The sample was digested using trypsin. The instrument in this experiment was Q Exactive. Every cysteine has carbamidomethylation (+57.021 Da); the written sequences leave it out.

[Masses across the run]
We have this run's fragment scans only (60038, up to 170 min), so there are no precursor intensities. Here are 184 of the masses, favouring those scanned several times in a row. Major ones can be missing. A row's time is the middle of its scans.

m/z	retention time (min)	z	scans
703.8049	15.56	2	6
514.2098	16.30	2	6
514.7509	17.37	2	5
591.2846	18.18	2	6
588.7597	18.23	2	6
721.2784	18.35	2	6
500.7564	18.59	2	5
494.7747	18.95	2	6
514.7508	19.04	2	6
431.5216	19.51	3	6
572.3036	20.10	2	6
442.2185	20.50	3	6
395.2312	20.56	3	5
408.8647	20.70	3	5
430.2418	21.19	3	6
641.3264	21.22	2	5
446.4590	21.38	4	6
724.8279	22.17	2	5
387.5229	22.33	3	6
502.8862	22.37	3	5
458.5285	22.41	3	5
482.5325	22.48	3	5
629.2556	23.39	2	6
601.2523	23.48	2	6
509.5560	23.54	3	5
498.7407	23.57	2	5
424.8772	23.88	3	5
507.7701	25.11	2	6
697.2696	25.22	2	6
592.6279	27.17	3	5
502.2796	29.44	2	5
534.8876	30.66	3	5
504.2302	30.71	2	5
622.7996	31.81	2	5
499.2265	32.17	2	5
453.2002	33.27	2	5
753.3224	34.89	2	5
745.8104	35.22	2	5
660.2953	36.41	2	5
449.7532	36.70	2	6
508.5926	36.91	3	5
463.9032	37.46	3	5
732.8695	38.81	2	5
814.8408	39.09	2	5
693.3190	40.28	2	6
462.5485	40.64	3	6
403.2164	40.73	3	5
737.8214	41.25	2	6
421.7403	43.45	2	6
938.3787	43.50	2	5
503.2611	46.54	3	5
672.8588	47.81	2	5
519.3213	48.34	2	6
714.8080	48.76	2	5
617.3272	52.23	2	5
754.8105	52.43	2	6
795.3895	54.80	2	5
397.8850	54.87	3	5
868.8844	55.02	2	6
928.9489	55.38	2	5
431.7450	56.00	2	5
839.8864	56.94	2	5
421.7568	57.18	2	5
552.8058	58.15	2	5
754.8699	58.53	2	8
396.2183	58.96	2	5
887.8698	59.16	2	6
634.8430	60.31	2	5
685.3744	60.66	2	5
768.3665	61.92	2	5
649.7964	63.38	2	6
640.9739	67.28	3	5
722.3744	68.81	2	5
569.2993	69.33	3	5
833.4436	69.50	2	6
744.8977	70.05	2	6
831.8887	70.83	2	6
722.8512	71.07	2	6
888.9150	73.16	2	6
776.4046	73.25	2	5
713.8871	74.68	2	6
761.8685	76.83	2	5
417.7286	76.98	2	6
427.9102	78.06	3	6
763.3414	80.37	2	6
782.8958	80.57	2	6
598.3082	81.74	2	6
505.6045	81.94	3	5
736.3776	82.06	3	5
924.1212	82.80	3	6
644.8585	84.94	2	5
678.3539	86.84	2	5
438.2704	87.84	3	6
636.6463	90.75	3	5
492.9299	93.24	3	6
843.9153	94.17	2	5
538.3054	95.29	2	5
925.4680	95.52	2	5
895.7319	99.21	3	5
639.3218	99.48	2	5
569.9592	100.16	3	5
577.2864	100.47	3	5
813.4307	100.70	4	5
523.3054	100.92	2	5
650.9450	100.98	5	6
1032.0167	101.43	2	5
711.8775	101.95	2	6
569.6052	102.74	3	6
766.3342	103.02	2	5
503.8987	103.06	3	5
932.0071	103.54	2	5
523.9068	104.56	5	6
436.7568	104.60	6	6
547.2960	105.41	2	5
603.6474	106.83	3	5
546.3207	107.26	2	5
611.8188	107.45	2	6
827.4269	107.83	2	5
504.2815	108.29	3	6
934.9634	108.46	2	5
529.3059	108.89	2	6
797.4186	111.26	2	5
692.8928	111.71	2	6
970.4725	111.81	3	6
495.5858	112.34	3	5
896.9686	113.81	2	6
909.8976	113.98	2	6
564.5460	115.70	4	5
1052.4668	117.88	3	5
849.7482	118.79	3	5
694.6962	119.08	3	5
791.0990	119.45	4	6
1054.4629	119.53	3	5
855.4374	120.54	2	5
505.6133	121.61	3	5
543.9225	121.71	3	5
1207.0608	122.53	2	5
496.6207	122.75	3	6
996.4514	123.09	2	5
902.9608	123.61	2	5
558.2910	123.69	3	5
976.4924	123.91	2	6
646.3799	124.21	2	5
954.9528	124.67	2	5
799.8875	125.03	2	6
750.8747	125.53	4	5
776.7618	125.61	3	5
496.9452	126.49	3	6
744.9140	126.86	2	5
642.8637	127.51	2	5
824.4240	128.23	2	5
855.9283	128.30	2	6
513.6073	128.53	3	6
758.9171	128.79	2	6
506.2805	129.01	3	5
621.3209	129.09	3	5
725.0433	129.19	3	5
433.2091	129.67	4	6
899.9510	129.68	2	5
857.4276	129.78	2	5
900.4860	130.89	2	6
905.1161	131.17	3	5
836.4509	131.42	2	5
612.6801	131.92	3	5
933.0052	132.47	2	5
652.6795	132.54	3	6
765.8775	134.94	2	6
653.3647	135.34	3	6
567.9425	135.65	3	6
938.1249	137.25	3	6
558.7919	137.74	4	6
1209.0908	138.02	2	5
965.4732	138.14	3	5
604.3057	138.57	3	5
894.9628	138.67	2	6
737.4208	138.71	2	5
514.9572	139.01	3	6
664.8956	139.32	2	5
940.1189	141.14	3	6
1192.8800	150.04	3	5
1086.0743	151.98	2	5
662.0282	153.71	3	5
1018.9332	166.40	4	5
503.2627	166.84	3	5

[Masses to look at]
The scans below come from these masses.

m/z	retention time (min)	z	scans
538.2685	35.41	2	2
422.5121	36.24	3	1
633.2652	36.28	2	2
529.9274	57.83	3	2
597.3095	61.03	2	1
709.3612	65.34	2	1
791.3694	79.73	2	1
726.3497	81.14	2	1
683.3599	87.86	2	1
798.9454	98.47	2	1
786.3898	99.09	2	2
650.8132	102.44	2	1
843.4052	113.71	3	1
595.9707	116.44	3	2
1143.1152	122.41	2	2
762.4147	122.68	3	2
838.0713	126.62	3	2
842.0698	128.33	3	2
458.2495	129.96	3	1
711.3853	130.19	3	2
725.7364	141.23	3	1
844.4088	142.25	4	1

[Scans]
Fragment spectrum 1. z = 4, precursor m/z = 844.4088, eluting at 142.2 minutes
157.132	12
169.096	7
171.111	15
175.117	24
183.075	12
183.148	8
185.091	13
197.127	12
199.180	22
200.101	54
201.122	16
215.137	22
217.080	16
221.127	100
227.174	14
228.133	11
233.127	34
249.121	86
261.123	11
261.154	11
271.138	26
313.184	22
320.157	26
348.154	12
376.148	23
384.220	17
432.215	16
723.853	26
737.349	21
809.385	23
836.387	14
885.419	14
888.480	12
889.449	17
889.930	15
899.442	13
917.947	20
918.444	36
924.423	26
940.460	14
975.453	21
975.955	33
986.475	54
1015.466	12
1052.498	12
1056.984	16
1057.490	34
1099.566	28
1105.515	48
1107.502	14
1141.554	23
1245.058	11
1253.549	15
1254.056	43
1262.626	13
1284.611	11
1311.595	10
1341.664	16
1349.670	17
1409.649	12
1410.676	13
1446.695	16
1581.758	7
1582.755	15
Interpretation: no reliable match

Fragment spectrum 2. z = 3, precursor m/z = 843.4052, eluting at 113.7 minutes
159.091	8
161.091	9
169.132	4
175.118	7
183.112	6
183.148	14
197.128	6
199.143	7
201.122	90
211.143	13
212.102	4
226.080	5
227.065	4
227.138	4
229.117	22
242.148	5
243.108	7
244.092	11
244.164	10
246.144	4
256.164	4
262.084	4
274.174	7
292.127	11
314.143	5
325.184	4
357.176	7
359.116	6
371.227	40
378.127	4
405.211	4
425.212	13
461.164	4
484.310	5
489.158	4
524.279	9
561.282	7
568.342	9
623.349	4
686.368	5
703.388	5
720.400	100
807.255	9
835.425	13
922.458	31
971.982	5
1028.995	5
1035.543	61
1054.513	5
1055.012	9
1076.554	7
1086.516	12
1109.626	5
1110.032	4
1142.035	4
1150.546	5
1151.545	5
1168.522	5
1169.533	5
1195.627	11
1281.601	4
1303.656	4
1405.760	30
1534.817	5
Interpretation: DLQDDYM(ox)NGAP(ox)LKISDPVVSYR
Estimated probability: 65%
Other possibilities: none of these 35%
Fragment matches: internal-PV-28 (169.132); y1 (175.118); internal-PV (197.128); internal-VV (199.143); a2 (201.122); internal-P(ox)L (227.138); b2 (229.117); internal-LQ (242.148); internal-NGA (243.108); internal-QD (244.092); internal-M(ox)N (262.084); b3 (357.176); internal-QDD (359.116); y3 (425.212); y4 (524.279); y5 (623.349); y6 (720.400); y7 (835.425); y8 (922.458); y18^2 (1028.995); y9 (1035.543); y19-64^2 (1054.513); y19-64^2+i (1055.012); y19^2 (1086.516); y20-17^2 (1142.035); y20^2 (1150.546); b21-18^2 (1168.522)

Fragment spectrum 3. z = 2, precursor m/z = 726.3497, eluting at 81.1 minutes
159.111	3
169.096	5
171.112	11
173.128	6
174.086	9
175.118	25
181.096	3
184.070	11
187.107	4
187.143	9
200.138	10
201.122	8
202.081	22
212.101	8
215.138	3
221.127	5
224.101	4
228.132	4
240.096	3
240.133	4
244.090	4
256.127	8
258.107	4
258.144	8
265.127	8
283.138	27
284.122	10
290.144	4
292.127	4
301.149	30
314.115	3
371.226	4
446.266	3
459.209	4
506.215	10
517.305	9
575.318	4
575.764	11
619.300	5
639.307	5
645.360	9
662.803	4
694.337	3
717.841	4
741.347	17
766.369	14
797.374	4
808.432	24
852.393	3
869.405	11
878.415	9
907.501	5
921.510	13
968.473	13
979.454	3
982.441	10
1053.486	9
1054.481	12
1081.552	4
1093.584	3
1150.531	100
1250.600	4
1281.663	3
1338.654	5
Interpretation: NSVPASEFLSEDR as its M+1 isotope
Estimated probability: 99%
Fragment matches: internal-SV-28 (159.111); internal-PA (169.096); internal-LS-28 (173.128); a2 (174.086); y1 (175.118); b2-18 (184.070); internal-SV (187.107); internal-LS (201.122); b2 (202.081); internal-PAS (256.127); b3-18 (283.138); b3-17 (284.122); y2 (290.144); b3 (301.149); y4 (506.215); y10^2 (575.764); y5 (619.300); y6 (766.369); y8 (982.441); y9 (1053.486); y9+i (1054.481); y10 (1150.531)

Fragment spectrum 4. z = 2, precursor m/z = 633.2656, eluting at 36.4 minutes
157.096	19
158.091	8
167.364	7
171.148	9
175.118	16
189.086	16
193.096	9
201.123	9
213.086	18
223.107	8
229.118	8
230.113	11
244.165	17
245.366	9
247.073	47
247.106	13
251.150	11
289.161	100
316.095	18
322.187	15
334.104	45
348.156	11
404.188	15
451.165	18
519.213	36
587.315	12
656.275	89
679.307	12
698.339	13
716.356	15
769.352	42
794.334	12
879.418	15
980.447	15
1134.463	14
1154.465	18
Interpretation: M(ox)ADYIHDDNR
Estimated probability: 99%
Fragment matches: y1-17 (158.091); y1 (175.118); internal-IH (251.150); y2 (289.161); b3-18 (316.095); b3 (334.104); y3 (404.188); y4 (519.213); y5 (656.275); y6 (769.352)

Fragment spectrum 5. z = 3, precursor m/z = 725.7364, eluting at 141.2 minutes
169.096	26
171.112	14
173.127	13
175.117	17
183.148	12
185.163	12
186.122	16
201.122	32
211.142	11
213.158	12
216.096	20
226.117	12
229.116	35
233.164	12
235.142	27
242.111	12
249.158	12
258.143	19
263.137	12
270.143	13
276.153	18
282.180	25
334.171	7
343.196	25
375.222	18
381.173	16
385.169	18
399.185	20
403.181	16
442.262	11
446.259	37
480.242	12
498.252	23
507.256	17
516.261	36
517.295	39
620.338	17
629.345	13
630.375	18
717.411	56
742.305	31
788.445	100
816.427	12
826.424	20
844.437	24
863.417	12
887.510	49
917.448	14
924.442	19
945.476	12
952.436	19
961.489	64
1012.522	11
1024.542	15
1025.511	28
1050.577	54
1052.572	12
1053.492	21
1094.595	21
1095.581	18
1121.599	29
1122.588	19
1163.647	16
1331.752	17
Interpretation: LDSTVISQPAIYVASLAAVEK
Estimated probability: 99%
Fragment matches: internal-PA (169.096); internal-VA (171.112); internal-VI-28 (185.163); a2 (201.122); internal-VI (213.158); internal-SQ (216.096); internal-QP (226.117); b2 (229.116); internal-YV-28 (235.142); y2-18 (258.143); internal-YV (263.137); y2 (276.153); internal-PAI (282.180); internal-YVA (334.171); internal-ASLA (343.196); y3 (375.222); b4-18 (399.185); internal-DSTV (403.181); y4 (446.259); b5-18 (498.252); b5 (516.261); y5 (517.295); b6 (629.345); y6 (630.375); y7 (717.411); y8 (788.445); b8-18 (826.424); b8 (844.437); y9 (887.510); b10 (1012.522); y10 (1050.577); y11 (1163.647); y13 (1331.752)

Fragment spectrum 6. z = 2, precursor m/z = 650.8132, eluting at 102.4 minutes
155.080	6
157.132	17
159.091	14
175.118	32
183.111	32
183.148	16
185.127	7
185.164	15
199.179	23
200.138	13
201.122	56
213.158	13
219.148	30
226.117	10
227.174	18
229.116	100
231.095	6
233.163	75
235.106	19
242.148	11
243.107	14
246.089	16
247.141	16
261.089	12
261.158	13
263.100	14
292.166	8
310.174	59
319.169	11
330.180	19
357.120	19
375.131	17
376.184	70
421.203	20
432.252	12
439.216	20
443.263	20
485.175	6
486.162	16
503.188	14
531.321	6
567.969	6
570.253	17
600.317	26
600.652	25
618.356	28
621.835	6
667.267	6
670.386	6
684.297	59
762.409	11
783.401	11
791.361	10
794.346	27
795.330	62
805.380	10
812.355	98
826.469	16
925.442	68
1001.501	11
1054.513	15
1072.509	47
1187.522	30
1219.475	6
Interpretation: LDFIQNMEYK
Estimated probability: 99%
Fragment matches: a2 (201.122); b2 (229.116); internal-FI-28 (233.163); internal-DF-28 (235.106); internal-IQ (242.148); internal-QN (243.107); internal-NM (246.089); internal-ME (261.089); internal-FI (261.158); internal-DF (263.100); y2 (310.174); internal-NME-18 (357.120); internal-NME (375.131); b3 (376.184); y3-18 (421.203); y3 (439.216); internal-QNME (503.188); y4 (570.253); y5-17 (667.267); y5 (684.297); y6-18 (794.346); y6-17 (795.330); y6 (812.355); y7 (925.442); y8 (1072.509); y9 (1187.522)

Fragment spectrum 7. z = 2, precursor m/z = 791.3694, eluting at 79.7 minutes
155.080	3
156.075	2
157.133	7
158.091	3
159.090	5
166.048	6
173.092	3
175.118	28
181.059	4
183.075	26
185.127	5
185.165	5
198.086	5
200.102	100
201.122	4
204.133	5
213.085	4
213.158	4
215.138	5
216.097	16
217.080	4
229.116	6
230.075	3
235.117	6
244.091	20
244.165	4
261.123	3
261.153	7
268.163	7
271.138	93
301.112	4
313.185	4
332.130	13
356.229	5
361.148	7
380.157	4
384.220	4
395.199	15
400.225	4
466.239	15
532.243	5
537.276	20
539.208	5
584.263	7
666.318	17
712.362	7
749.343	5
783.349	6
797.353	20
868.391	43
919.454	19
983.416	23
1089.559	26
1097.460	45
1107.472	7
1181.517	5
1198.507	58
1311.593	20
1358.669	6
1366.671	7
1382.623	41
Interpretation: AQALTNDAMEAAGYR
Estimated probability: 99%
Fragment matches: internal-AL-28 (157.133); y1-17 (158.091); y1 (175.118); b2-17 (183.075); internal-AL (185.127); internal-TN-18 (198.086); b2 (200.102); internal-LT (215.138); internal-TN (216.097); internal-ND (230.075); b3 (271.138); internal-NDA (301.112); internal-QAL (313.185); a4 (356.229); b4 (384.220); y3 (395.199); y4 (466.239); y5 (537.276); y6 (666.318); y7 (797.353); y8 (868.391); y9 (983.416); y10 (1097.460); y11 (1198.507); y12 (1311.593); y13 (1382.623)

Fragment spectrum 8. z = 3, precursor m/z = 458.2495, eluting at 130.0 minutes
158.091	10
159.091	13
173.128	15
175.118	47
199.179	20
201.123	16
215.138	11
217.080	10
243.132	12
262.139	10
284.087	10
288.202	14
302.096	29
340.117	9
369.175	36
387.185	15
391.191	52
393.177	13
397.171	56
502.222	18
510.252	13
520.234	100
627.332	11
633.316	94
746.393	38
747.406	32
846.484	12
Interpretation: EGDILVLLESER
Estimated probability: 50%
Other possibilities: EGDILVLIESER 50%
Fragment matches (best match): y1-17 (158.091); y1 (175.118); internal-LE-28 (215.138); internal-ES (217.080); internal-LE (243.132); b3-18 (284.087); b3 (302.096); y3 (391.191); b4-18 (397.171); y4-18 (502.222); b5-18 (510.252); y4 (520.234); b6 (627.332); y5 (633.316); y6 (746.393)

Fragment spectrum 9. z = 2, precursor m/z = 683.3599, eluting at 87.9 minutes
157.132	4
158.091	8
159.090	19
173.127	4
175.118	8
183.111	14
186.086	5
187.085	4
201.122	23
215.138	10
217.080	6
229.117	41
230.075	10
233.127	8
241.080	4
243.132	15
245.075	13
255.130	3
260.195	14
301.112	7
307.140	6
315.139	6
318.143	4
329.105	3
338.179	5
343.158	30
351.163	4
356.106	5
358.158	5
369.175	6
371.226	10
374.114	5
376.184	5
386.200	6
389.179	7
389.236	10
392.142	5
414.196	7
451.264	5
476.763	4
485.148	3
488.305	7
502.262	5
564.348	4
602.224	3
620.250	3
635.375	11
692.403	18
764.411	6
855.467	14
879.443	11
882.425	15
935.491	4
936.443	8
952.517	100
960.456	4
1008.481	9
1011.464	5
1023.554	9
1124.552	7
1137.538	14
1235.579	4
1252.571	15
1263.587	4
Interpretation: IDNAPYGAILYR
Estimated probability: 99%
Fragment matches: y1-17 (158.091); y1 (175.118); internal-NA (186.086); a2 (201.122); b2 (229.117); internal-DN (230.075); internal-DNA (301.112); internal-PYG (318.143); y2 (338.179); b3 (343.158); a4 (386.200); internal-APYG (389.179); b4 (414.196); y3 (451.264); y8^2 (476.763); internal-PYGAI (502.262); y4 (564.348); y6 (692.403); y7 (855.467); y8-17 (935.491); y8 (952.517); y9 (1023.554)

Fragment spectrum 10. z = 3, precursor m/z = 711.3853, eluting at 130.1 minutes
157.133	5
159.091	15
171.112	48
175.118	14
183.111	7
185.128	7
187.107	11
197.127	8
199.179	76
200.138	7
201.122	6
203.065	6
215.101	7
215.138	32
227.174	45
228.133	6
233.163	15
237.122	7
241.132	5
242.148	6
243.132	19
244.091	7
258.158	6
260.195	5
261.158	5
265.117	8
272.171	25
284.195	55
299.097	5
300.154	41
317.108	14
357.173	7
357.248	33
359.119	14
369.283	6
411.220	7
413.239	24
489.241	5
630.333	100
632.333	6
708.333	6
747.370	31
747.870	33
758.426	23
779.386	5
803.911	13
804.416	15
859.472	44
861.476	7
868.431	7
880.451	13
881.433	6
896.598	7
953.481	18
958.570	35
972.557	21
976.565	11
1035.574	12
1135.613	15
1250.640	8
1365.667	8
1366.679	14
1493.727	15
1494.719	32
Interpretation: ILGLEIGADDYLTKPFNPR
Estimated probability: 99%
Fragment matches: internal-LG (171.112); y1 (175.118); internal-LT-18 (197.127); a2 (199.179); internal-LT (215.138); b2 (227.174); internal-IGA (242.148); internal-LE (243.132); internal-GAD (244.091); y2 (272.171); b3 (284.195); internal-GLE (300.154); internal-IGAD (357.173); internal-GADD (359.119); internal-LGLE (413.239); y5 (630.333); y13^2 (747.370); y13^2+i (747.870); y6 (758.426); y14^2 (803.911); y14^2+i (804.416); y7 (859.472); y15^2 (868.431); y17^2 (953.481); y8 (972.557); y9 (1135.613); y10 (1250.640); y11 (1365.667); y13 (1493.727)

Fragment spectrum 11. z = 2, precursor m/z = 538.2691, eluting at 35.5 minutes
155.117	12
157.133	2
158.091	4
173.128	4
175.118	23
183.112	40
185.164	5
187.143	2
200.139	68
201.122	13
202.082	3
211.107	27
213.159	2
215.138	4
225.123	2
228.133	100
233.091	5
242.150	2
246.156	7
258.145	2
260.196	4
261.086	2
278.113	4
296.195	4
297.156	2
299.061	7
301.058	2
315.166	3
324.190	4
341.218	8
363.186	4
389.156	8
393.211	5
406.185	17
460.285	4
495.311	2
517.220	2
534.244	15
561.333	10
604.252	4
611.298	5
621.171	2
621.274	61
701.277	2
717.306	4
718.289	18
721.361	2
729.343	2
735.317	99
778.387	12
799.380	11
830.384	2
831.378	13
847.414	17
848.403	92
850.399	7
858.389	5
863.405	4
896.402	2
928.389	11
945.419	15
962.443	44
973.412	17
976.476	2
Interpretation: ININSQCGR(me)
Estimated probability: 70%
Other possibilities: none of these 30%
Fragment matches: a2 (200.139); internal-NS (202.082); b2-17 (211.107); b2 (228.133); y2 (246.156); internal-INS-18 (297.156); internal-INS (315.166); b3-17 (324.190); b3 (341.218); y3-17 (389.156); y3 (406.185); y4-17 (517.220); y4 (534.244); y5-17 (604.252); y5 (621.274); y6-18 (717.306); y6-17 (718.289); y6 (735.317); b7 (830.384); y7-17 (831.378); y7 (848.403); y8-17 (945.419); y8 (962.443)

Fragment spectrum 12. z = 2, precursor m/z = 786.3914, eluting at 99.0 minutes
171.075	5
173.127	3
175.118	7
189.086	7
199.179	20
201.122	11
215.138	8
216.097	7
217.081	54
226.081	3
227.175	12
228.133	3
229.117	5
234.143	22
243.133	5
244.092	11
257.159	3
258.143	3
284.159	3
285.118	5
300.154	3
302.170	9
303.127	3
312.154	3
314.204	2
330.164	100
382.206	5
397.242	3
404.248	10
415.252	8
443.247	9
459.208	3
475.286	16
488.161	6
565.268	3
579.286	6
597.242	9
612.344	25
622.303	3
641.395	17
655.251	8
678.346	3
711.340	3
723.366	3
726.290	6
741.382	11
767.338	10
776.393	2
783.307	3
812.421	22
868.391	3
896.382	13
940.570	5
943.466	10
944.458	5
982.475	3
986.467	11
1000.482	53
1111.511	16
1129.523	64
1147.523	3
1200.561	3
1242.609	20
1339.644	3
Interpretation: TDLIEGMAEHAGISK
Estimated probability: 99%
Fragment matches: internal-IS-28 (173.127); a2 (189.086); internal-LI-28 (199.179); internal-IS (201.122); internal-IE-28 (215.138); b2 (217.081); internal-LI (227.175); internal-DL (229.117); y2 (234.143); internal-IE (243.133); internal-GIS (258.143); internal-IEG (300.154); a3 (302.170); b3-18 (312.154); b3 (330.164); y4 (404.248); a4 (415.252); b4 (443.247); y5 (475.286); y11^2 (565.268); y6 (612.344); y13^2 (678.346); y7 (741.382); y8 (812.421); y9 (943.466); y10-18 (982.475); y10 (1000.482); y11-18 (1111.511); y11 (1129.523); y12 (1242.609)

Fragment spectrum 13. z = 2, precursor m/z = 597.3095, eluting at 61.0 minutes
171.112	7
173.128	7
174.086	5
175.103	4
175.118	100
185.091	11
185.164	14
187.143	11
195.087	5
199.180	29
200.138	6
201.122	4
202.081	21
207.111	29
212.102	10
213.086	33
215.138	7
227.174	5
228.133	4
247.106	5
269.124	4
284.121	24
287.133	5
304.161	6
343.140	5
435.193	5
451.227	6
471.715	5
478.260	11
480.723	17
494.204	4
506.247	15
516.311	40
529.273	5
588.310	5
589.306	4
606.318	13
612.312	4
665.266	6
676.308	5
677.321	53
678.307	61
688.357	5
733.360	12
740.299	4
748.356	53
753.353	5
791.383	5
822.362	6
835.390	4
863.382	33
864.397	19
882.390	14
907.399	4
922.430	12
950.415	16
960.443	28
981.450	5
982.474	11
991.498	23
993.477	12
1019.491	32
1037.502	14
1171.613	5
Interpretation: LIQEGDIVER plus a sodium ion in place of a proton (+21.982 Da), site not determined
Estimated probability: 90%
Fragment matches: y1 (175.118); a2 (199.180); b2 (227.174); y2-17 (287.133); y2 (304.161); a4 (478.260); b4 (506.247); y4 (516.311); parent-18^2 (588.310); b6 (678.307); y6 (688.357); b7 (791.383); y7-17 (822.362); y8-17 (950.415); a9 (991.498); b9 (1019.491)

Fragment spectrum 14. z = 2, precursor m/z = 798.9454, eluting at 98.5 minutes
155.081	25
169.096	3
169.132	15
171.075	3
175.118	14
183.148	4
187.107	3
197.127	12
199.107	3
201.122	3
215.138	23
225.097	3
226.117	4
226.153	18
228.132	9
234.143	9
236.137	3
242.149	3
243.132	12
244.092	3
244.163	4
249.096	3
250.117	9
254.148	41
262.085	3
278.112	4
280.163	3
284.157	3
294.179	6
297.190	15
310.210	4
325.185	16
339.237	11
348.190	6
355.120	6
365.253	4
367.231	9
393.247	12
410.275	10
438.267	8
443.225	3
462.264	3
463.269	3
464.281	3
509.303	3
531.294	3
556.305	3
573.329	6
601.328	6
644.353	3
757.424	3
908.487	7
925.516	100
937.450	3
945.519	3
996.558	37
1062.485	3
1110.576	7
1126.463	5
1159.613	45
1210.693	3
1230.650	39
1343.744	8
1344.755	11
Interpretation: GPVLAYAPAIQNNLR
Estimated probability: 99%
Fragment matches: b2 (155.081); internal-AP (169.096); internal-PV-28 (169.132); y1 (175.118); internal-PV (197.127); a3 (226.153); internal-NL (228.132); b3-18 (236.137); internal-IQ (242.149); b3 (254.148); internal-PVL (310.210); a4 (339.237); internal-LAY (348.190); b4 (367.231); a5 (410.275); b5 (438.267); b6 (601.328); y6 (757.424); y8-17 (908.487); y8 (925.516); y9 (996.558); y10 (1159.613); y11 (1230.650); y12 (1343.744); y12+i (1344.755)

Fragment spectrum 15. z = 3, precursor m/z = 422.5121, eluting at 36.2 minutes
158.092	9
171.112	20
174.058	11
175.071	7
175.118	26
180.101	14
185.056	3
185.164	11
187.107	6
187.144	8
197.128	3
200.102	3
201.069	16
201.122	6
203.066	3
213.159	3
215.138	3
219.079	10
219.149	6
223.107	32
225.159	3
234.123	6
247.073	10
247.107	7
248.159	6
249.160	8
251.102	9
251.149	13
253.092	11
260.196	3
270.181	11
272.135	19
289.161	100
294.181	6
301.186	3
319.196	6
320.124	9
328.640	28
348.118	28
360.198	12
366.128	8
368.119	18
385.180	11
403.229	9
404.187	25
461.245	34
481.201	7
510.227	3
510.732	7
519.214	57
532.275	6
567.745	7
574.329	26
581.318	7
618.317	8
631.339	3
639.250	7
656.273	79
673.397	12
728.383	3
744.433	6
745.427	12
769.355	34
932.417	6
Same neutral mass as scan 4, in a different charge state and at about the same time. Recurring here: that scan's y1, y2, y3, y4, y5 and y6.
Interpretation: M(ox)ADYIHDDNR
Estimated probability: 99%
Fragment matches: y1-17 (158.092); y1 (175.118); b2-18 (201.069); b2 (219.079); y4-18^2 (251.102); internal-IH (251.149); internal-HD (253.092); y2-17 (272.135); y2 (289.161); y5-17^2 (320.124); y5^2 (328.640); internal-HDD (368.119); y6^2 (385.180); y3 (404.187); internal-IHDD (481.201); y4 (519.214); y5-17 (639.250); y5 (656.273); y6 (769.355); y7 (932.417)

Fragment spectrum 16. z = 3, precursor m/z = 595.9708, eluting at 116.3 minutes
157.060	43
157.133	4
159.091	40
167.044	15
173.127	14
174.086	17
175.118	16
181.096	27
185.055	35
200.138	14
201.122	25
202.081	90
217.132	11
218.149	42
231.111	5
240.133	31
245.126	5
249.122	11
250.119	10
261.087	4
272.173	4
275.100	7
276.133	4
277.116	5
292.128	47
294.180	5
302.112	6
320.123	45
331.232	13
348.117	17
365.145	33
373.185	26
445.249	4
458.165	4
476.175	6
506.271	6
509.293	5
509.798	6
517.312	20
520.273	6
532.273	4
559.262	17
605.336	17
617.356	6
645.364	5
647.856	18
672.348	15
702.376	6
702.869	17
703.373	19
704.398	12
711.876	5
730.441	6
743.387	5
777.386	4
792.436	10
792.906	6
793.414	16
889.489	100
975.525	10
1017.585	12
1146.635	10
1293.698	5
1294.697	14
Interpretation: SNYQFEKPFQWLAK
Estimated probability: 99%
Fragment matches: W immonium (159.091); a2 (174.086); b2-17 (185.055); y2-18 (200.138); y2-17 (201.122); b2 (202.081); internal-PF-28 (217.132); y2 (218.149); internal-PF (245.126); internal-FE-28 (249.122); internal-QF (276.133); internal-FE (277.116); internal-YQ (292.128); y3 (331.232); b3-17 (348.117); b3 (365.145); internal-PFQ (373.185); y7^2 (445.249); b4-17 (476.175); y8^2 (509.293); y8^2+i (509.798); y4 (517.312); internal-PFQW (559.262); y5 (645.364); internal-PFQWL (672.348); y11-18^2 (702.376); y11-17^2 (702.869); y11-17^2+i (703.373); internal-PFQWLA (743.387); y6 (792.436); y12^2 (792.906); y7 (889.489); y8 (1017.585); y9 (1146.635); y10 (1293.698)

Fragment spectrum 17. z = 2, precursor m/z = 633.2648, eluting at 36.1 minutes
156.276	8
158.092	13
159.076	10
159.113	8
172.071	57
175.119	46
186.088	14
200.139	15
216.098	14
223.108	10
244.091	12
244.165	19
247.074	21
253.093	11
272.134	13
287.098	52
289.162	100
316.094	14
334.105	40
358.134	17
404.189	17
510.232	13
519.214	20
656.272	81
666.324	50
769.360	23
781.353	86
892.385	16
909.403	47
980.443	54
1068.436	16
The same neutral mass as scan 15, at another charge and at about the same time. Recurring here: that scan's y1, y2, y3, y4, y5 and y6.
Interpretation: M(ox)ADYIHDDNR
Estimated probability: 99%
Fragment matches: y1-17 (158.092); y1 (175.119); y2-17 (272.134); y2 (289.162); b3-18 (316.094); b3 (334.105); y3 (404.189); y4 (519.214); y5 (656.272); y6 (769.360)

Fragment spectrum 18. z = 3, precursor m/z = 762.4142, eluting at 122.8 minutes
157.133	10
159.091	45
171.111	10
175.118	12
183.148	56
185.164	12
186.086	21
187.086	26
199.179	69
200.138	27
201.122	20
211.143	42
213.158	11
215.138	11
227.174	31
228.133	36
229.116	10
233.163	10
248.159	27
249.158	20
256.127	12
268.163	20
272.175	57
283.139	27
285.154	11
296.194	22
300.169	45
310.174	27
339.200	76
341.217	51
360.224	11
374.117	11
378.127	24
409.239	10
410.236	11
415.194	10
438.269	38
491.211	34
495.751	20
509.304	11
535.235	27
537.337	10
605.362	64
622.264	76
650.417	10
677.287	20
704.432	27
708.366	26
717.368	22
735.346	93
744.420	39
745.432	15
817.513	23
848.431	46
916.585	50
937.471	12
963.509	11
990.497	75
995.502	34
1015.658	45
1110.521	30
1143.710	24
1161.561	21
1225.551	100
Interpretation: IINISSVVGQIGNPGQANYAAAK
Estimated probability: 90%
Fragment matches: a2 (199.179); y2-18 (200.138); y2-17 (201.122); b2 (227.174); b3 (341.217); y4 (360.224); y10^2 (495.751); y7 (708.366); y10 (990.497); y12 (1161.561)

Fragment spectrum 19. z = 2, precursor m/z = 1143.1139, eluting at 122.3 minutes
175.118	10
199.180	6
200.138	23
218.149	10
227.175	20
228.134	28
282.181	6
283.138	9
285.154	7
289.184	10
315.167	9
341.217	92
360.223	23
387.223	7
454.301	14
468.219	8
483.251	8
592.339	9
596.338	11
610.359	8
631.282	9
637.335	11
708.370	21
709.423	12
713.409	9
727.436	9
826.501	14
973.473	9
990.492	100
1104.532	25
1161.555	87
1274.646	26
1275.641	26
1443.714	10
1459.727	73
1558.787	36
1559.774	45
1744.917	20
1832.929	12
Same neutral mass as scan 18, in a different charge state. Shared peaks include that scan's b2, b3, y4, y7, y10 and y12.
Interpretation: IINISSVVGQIGNPGQANYAAAK
Estimated probability: 99%
Fragment matches: a2 (199.180); y2-18 (200.138); y2 (218.149); b2 (227.175); internal-IN (228.134); internal-PGQ (283.138); internal-VGQ (285.154); y3 (289.184); internal-NIS (315.167); b3 (341.217); y4 (360.223); internal-ISSV (387.223); b4 (454.301); internal-PGQAN (468.219); b6-18 (610.359); internal-PGQANY (631.282); y6 (637.335); y7 (708.370); b7-18 (709.423); b7 (727.436); b8 (826.501); y10-17 (973.473); y10 (990.492); y11 (1104.532); y12 (1161.555); y13 (1274.646); y13+i (1275.641); y15 (1459.727); y16 (1558.787); y18 (1744.917)

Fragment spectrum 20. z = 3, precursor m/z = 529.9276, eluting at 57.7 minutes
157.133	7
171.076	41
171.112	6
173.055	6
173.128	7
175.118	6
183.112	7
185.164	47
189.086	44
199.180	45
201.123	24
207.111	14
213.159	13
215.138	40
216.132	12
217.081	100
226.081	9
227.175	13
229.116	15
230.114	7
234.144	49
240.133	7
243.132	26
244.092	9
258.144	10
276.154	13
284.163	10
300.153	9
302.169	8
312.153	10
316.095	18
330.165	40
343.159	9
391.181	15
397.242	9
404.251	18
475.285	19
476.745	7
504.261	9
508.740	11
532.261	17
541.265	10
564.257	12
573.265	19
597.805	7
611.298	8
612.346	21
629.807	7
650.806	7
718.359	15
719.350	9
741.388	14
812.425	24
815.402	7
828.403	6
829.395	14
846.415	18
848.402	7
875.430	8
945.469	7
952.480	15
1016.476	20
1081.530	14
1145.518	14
Against scan 12, the neutral mass is about 15.99 Da heavier. Shared peaks include that scan's b2, b3, y2, y4, y5, y6, y7 and y8. Moved by the same mass, divided by the ion's charge: that scan's y10 to 1016.476, y11 to 1145.518, y11^2 to 573.265.
Interpretation: TDLIEGM(ox)AEHAGISK
Estimated probability: 99%
Fragment matches: internal-GI (171.112); internal-IS-28 (173.128); internal-IS-18 (183.112); a2 (189.086); internal-LI-28 (199.180); internal-IS (201.123); internal-IE-28 (215.138); y2-18 (216.132); b2 (217.081); internal-LI (227.175); internal-DL (229.116); y2 (234.144); internal-GIS-18 (240.133); internal-IE (243.132); internal-GIS (258.144); internal-IEG (300.153); a3 (302.169); b3-18 (312.153); b3 (330.165); y4 (404.251); y5 (475.285); y10-64^2 (476.745); y10^2 (508.740); y11-64^2 (541.265); y11-18^2 (564.257); y11^2 (573.265); y12-64^2 (597.805); b6-18 (611.298); y6 (612.346); y12^2 (629.807); y7 (741.388); y8 (812.425); y10-64 (952.480); y10 (1016.476); y11-64 (1081.530); y11 (1145.518)

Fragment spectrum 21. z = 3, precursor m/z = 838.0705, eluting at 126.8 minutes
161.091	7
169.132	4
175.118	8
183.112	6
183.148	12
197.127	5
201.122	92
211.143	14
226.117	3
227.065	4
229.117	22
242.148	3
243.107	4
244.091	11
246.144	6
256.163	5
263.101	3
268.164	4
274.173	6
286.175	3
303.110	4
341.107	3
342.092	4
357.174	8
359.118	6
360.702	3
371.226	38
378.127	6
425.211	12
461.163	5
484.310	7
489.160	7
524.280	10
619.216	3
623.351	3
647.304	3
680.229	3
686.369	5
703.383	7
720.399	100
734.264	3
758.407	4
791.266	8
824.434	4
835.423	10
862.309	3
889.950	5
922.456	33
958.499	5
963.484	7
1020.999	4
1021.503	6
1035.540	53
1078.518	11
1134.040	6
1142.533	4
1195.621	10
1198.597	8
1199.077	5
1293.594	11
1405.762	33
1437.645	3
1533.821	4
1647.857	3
Interpretation: DLQDDYM(ox)NGAPLKISDPVVSYR
Estimated probability: 99%
Fragment matches: internal-PV-28 (169.132); y1 (175.118); internal-PL-28 (183.148); internal-PV (197.127); a2 (201.122); internal-PL (211.143); internal-GAP (226.117); b2 (229.117); internal-LQ (242.148); internal-NGA (243.107); internal-QD (244.091); internal-VVS-18 (268.164); internal-VVS (286.175); b3 (357.174); internal-QDD (359.118); y6^2 (360.702); y3 (425.211); y4 (524.280); y5 (623.351); y6 (720.399); y7 (835.423); y8 (922.456); y17^2 (963.484); y18^2 (1020.999); y18^2+i (1021.503); y9 (1035.540); y19^2 (1078.518); y20-17^2 (1134.040); y20^2 (1142.533); y21^2 (1199.077)

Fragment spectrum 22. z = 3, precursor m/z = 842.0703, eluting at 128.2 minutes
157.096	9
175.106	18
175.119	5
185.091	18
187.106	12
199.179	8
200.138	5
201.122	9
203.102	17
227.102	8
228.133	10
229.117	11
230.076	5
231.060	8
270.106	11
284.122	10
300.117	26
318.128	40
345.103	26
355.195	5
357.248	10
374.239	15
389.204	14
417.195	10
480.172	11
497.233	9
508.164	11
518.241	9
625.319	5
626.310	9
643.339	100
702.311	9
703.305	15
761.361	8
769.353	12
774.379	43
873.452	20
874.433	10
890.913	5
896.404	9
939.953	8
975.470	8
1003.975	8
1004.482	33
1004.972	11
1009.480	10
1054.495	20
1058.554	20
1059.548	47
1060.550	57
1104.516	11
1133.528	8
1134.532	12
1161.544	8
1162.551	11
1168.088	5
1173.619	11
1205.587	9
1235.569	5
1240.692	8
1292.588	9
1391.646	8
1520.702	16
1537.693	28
Interpretation: TTDVTGAVELPEGVEMVMPGDNLK plus a sodium ion in place of a proton (+21.982 Da), site not determined
Estimated probability: 90%
Fragment matches: internal-GV (157.096); a2 (175.106); b2-18 (185.091); internal-NL-28 (200.138); internal-VT (201.122); b2 (203.102); internal-NL (228.133); internal-VE (229.117); internal-DN (230.076); internal-PGD (270.106); b3-18 (300.117); b3 (318.128); y3 (374.239); a4 (389.204); b4 (417.195); internal-PGDNL (497.233); b5 (518.241); y6-18 (625.319); y6-17 (626.310); y6 (643.339); y14^2 (769.353); y7 (774.379); y8 (873.452); y17^2 (939.953); y18^2 (975.470); y19^2 (1003.975); y9 (1004.482); y20^2 (1054.495); y10 (1133.528); y22^2 (1161.544); b12 (1235.569); b13 (1292.588); b14 (1391.646); b15 (1520.702); y14 (1537.693)

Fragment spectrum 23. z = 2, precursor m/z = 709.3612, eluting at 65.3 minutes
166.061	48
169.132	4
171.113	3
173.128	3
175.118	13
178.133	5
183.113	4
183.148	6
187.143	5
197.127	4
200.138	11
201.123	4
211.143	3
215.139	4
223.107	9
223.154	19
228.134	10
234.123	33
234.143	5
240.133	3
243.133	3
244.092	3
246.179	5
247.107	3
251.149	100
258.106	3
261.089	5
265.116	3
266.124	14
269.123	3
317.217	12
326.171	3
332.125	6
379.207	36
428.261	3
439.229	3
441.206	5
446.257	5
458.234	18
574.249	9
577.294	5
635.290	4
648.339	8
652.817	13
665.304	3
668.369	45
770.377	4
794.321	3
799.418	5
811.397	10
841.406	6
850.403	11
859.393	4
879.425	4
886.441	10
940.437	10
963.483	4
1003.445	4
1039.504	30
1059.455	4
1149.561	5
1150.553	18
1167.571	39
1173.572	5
Interpretation: IHQVEYAMEAVK
Estimated probability: 98%
Fragment matches: internal-AV (171.113); internal-QV-28 (200.138); a2 (223.154); internal-QV (228.134); y2 (246.179); b2 (251.149); internal-ME (261.089); internal-HQ (266.124); y3 (317.217); internal-AME (332.125); b3 (379.207); y4 (446.257); y5 (577.294); y6 (648.339); y11^2 (652.817); b6 (770.377); y7 (811.397); b7 (841.406); y8 (940.437); y9 (1039.504); y10-18 (1149.561); y10-17 (1150.553); y10 (1167.571)

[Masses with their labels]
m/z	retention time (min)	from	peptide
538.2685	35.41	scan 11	ININSQCGR(me) (uncertain)
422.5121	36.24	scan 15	M(ox)ADYIHDDNR
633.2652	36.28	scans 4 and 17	M(ox)ADYIHDDNR
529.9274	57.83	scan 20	TDLIEGM(ox)AEHAGISK
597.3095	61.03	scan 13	LIQEGDIVER plus a sodium ion in place of a proton (+21.982 Da), site not determined
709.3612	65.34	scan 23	IHQVEYAMEAVK
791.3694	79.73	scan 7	AQALTNDAMEAAGYR
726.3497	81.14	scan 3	NSVPASEFLSEDR as its M+1 isotope
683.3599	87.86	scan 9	IDNAPYGAILYR
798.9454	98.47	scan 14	GPVLAYAPAIQNNLR
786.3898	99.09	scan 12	TDLIEGMAEHAGISK
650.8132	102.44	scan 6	LDFIQNMEYK
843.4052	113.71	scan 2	DLQDDYM(ox)NGAP(ox)LKISDPVVSYR (uncertain)
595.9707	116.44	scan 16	SNYQFEKPFQWLAK
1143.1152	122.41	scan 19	IINISSVVGQIGNPGQANYAAAK
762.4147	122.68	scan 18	IINISSVVGQIGNPGQANYAAAK
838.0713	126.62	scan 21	DLQDDYM(ox)NGAPLKISDPVVSYR
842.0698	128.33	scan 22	TTDVTGAVELPEGVEMVMPGDNLK plus a sodium ion in place of a proton (+21.982 Da), site not determined
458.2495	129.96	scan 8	EGDILVLLESER (I or L uncertain)
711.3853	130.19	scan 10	ILGLEIGADDYLTKPFNPR
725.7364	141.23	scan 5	LDSTVISQPAIYVASLAAVEK
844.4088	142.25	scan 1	unknown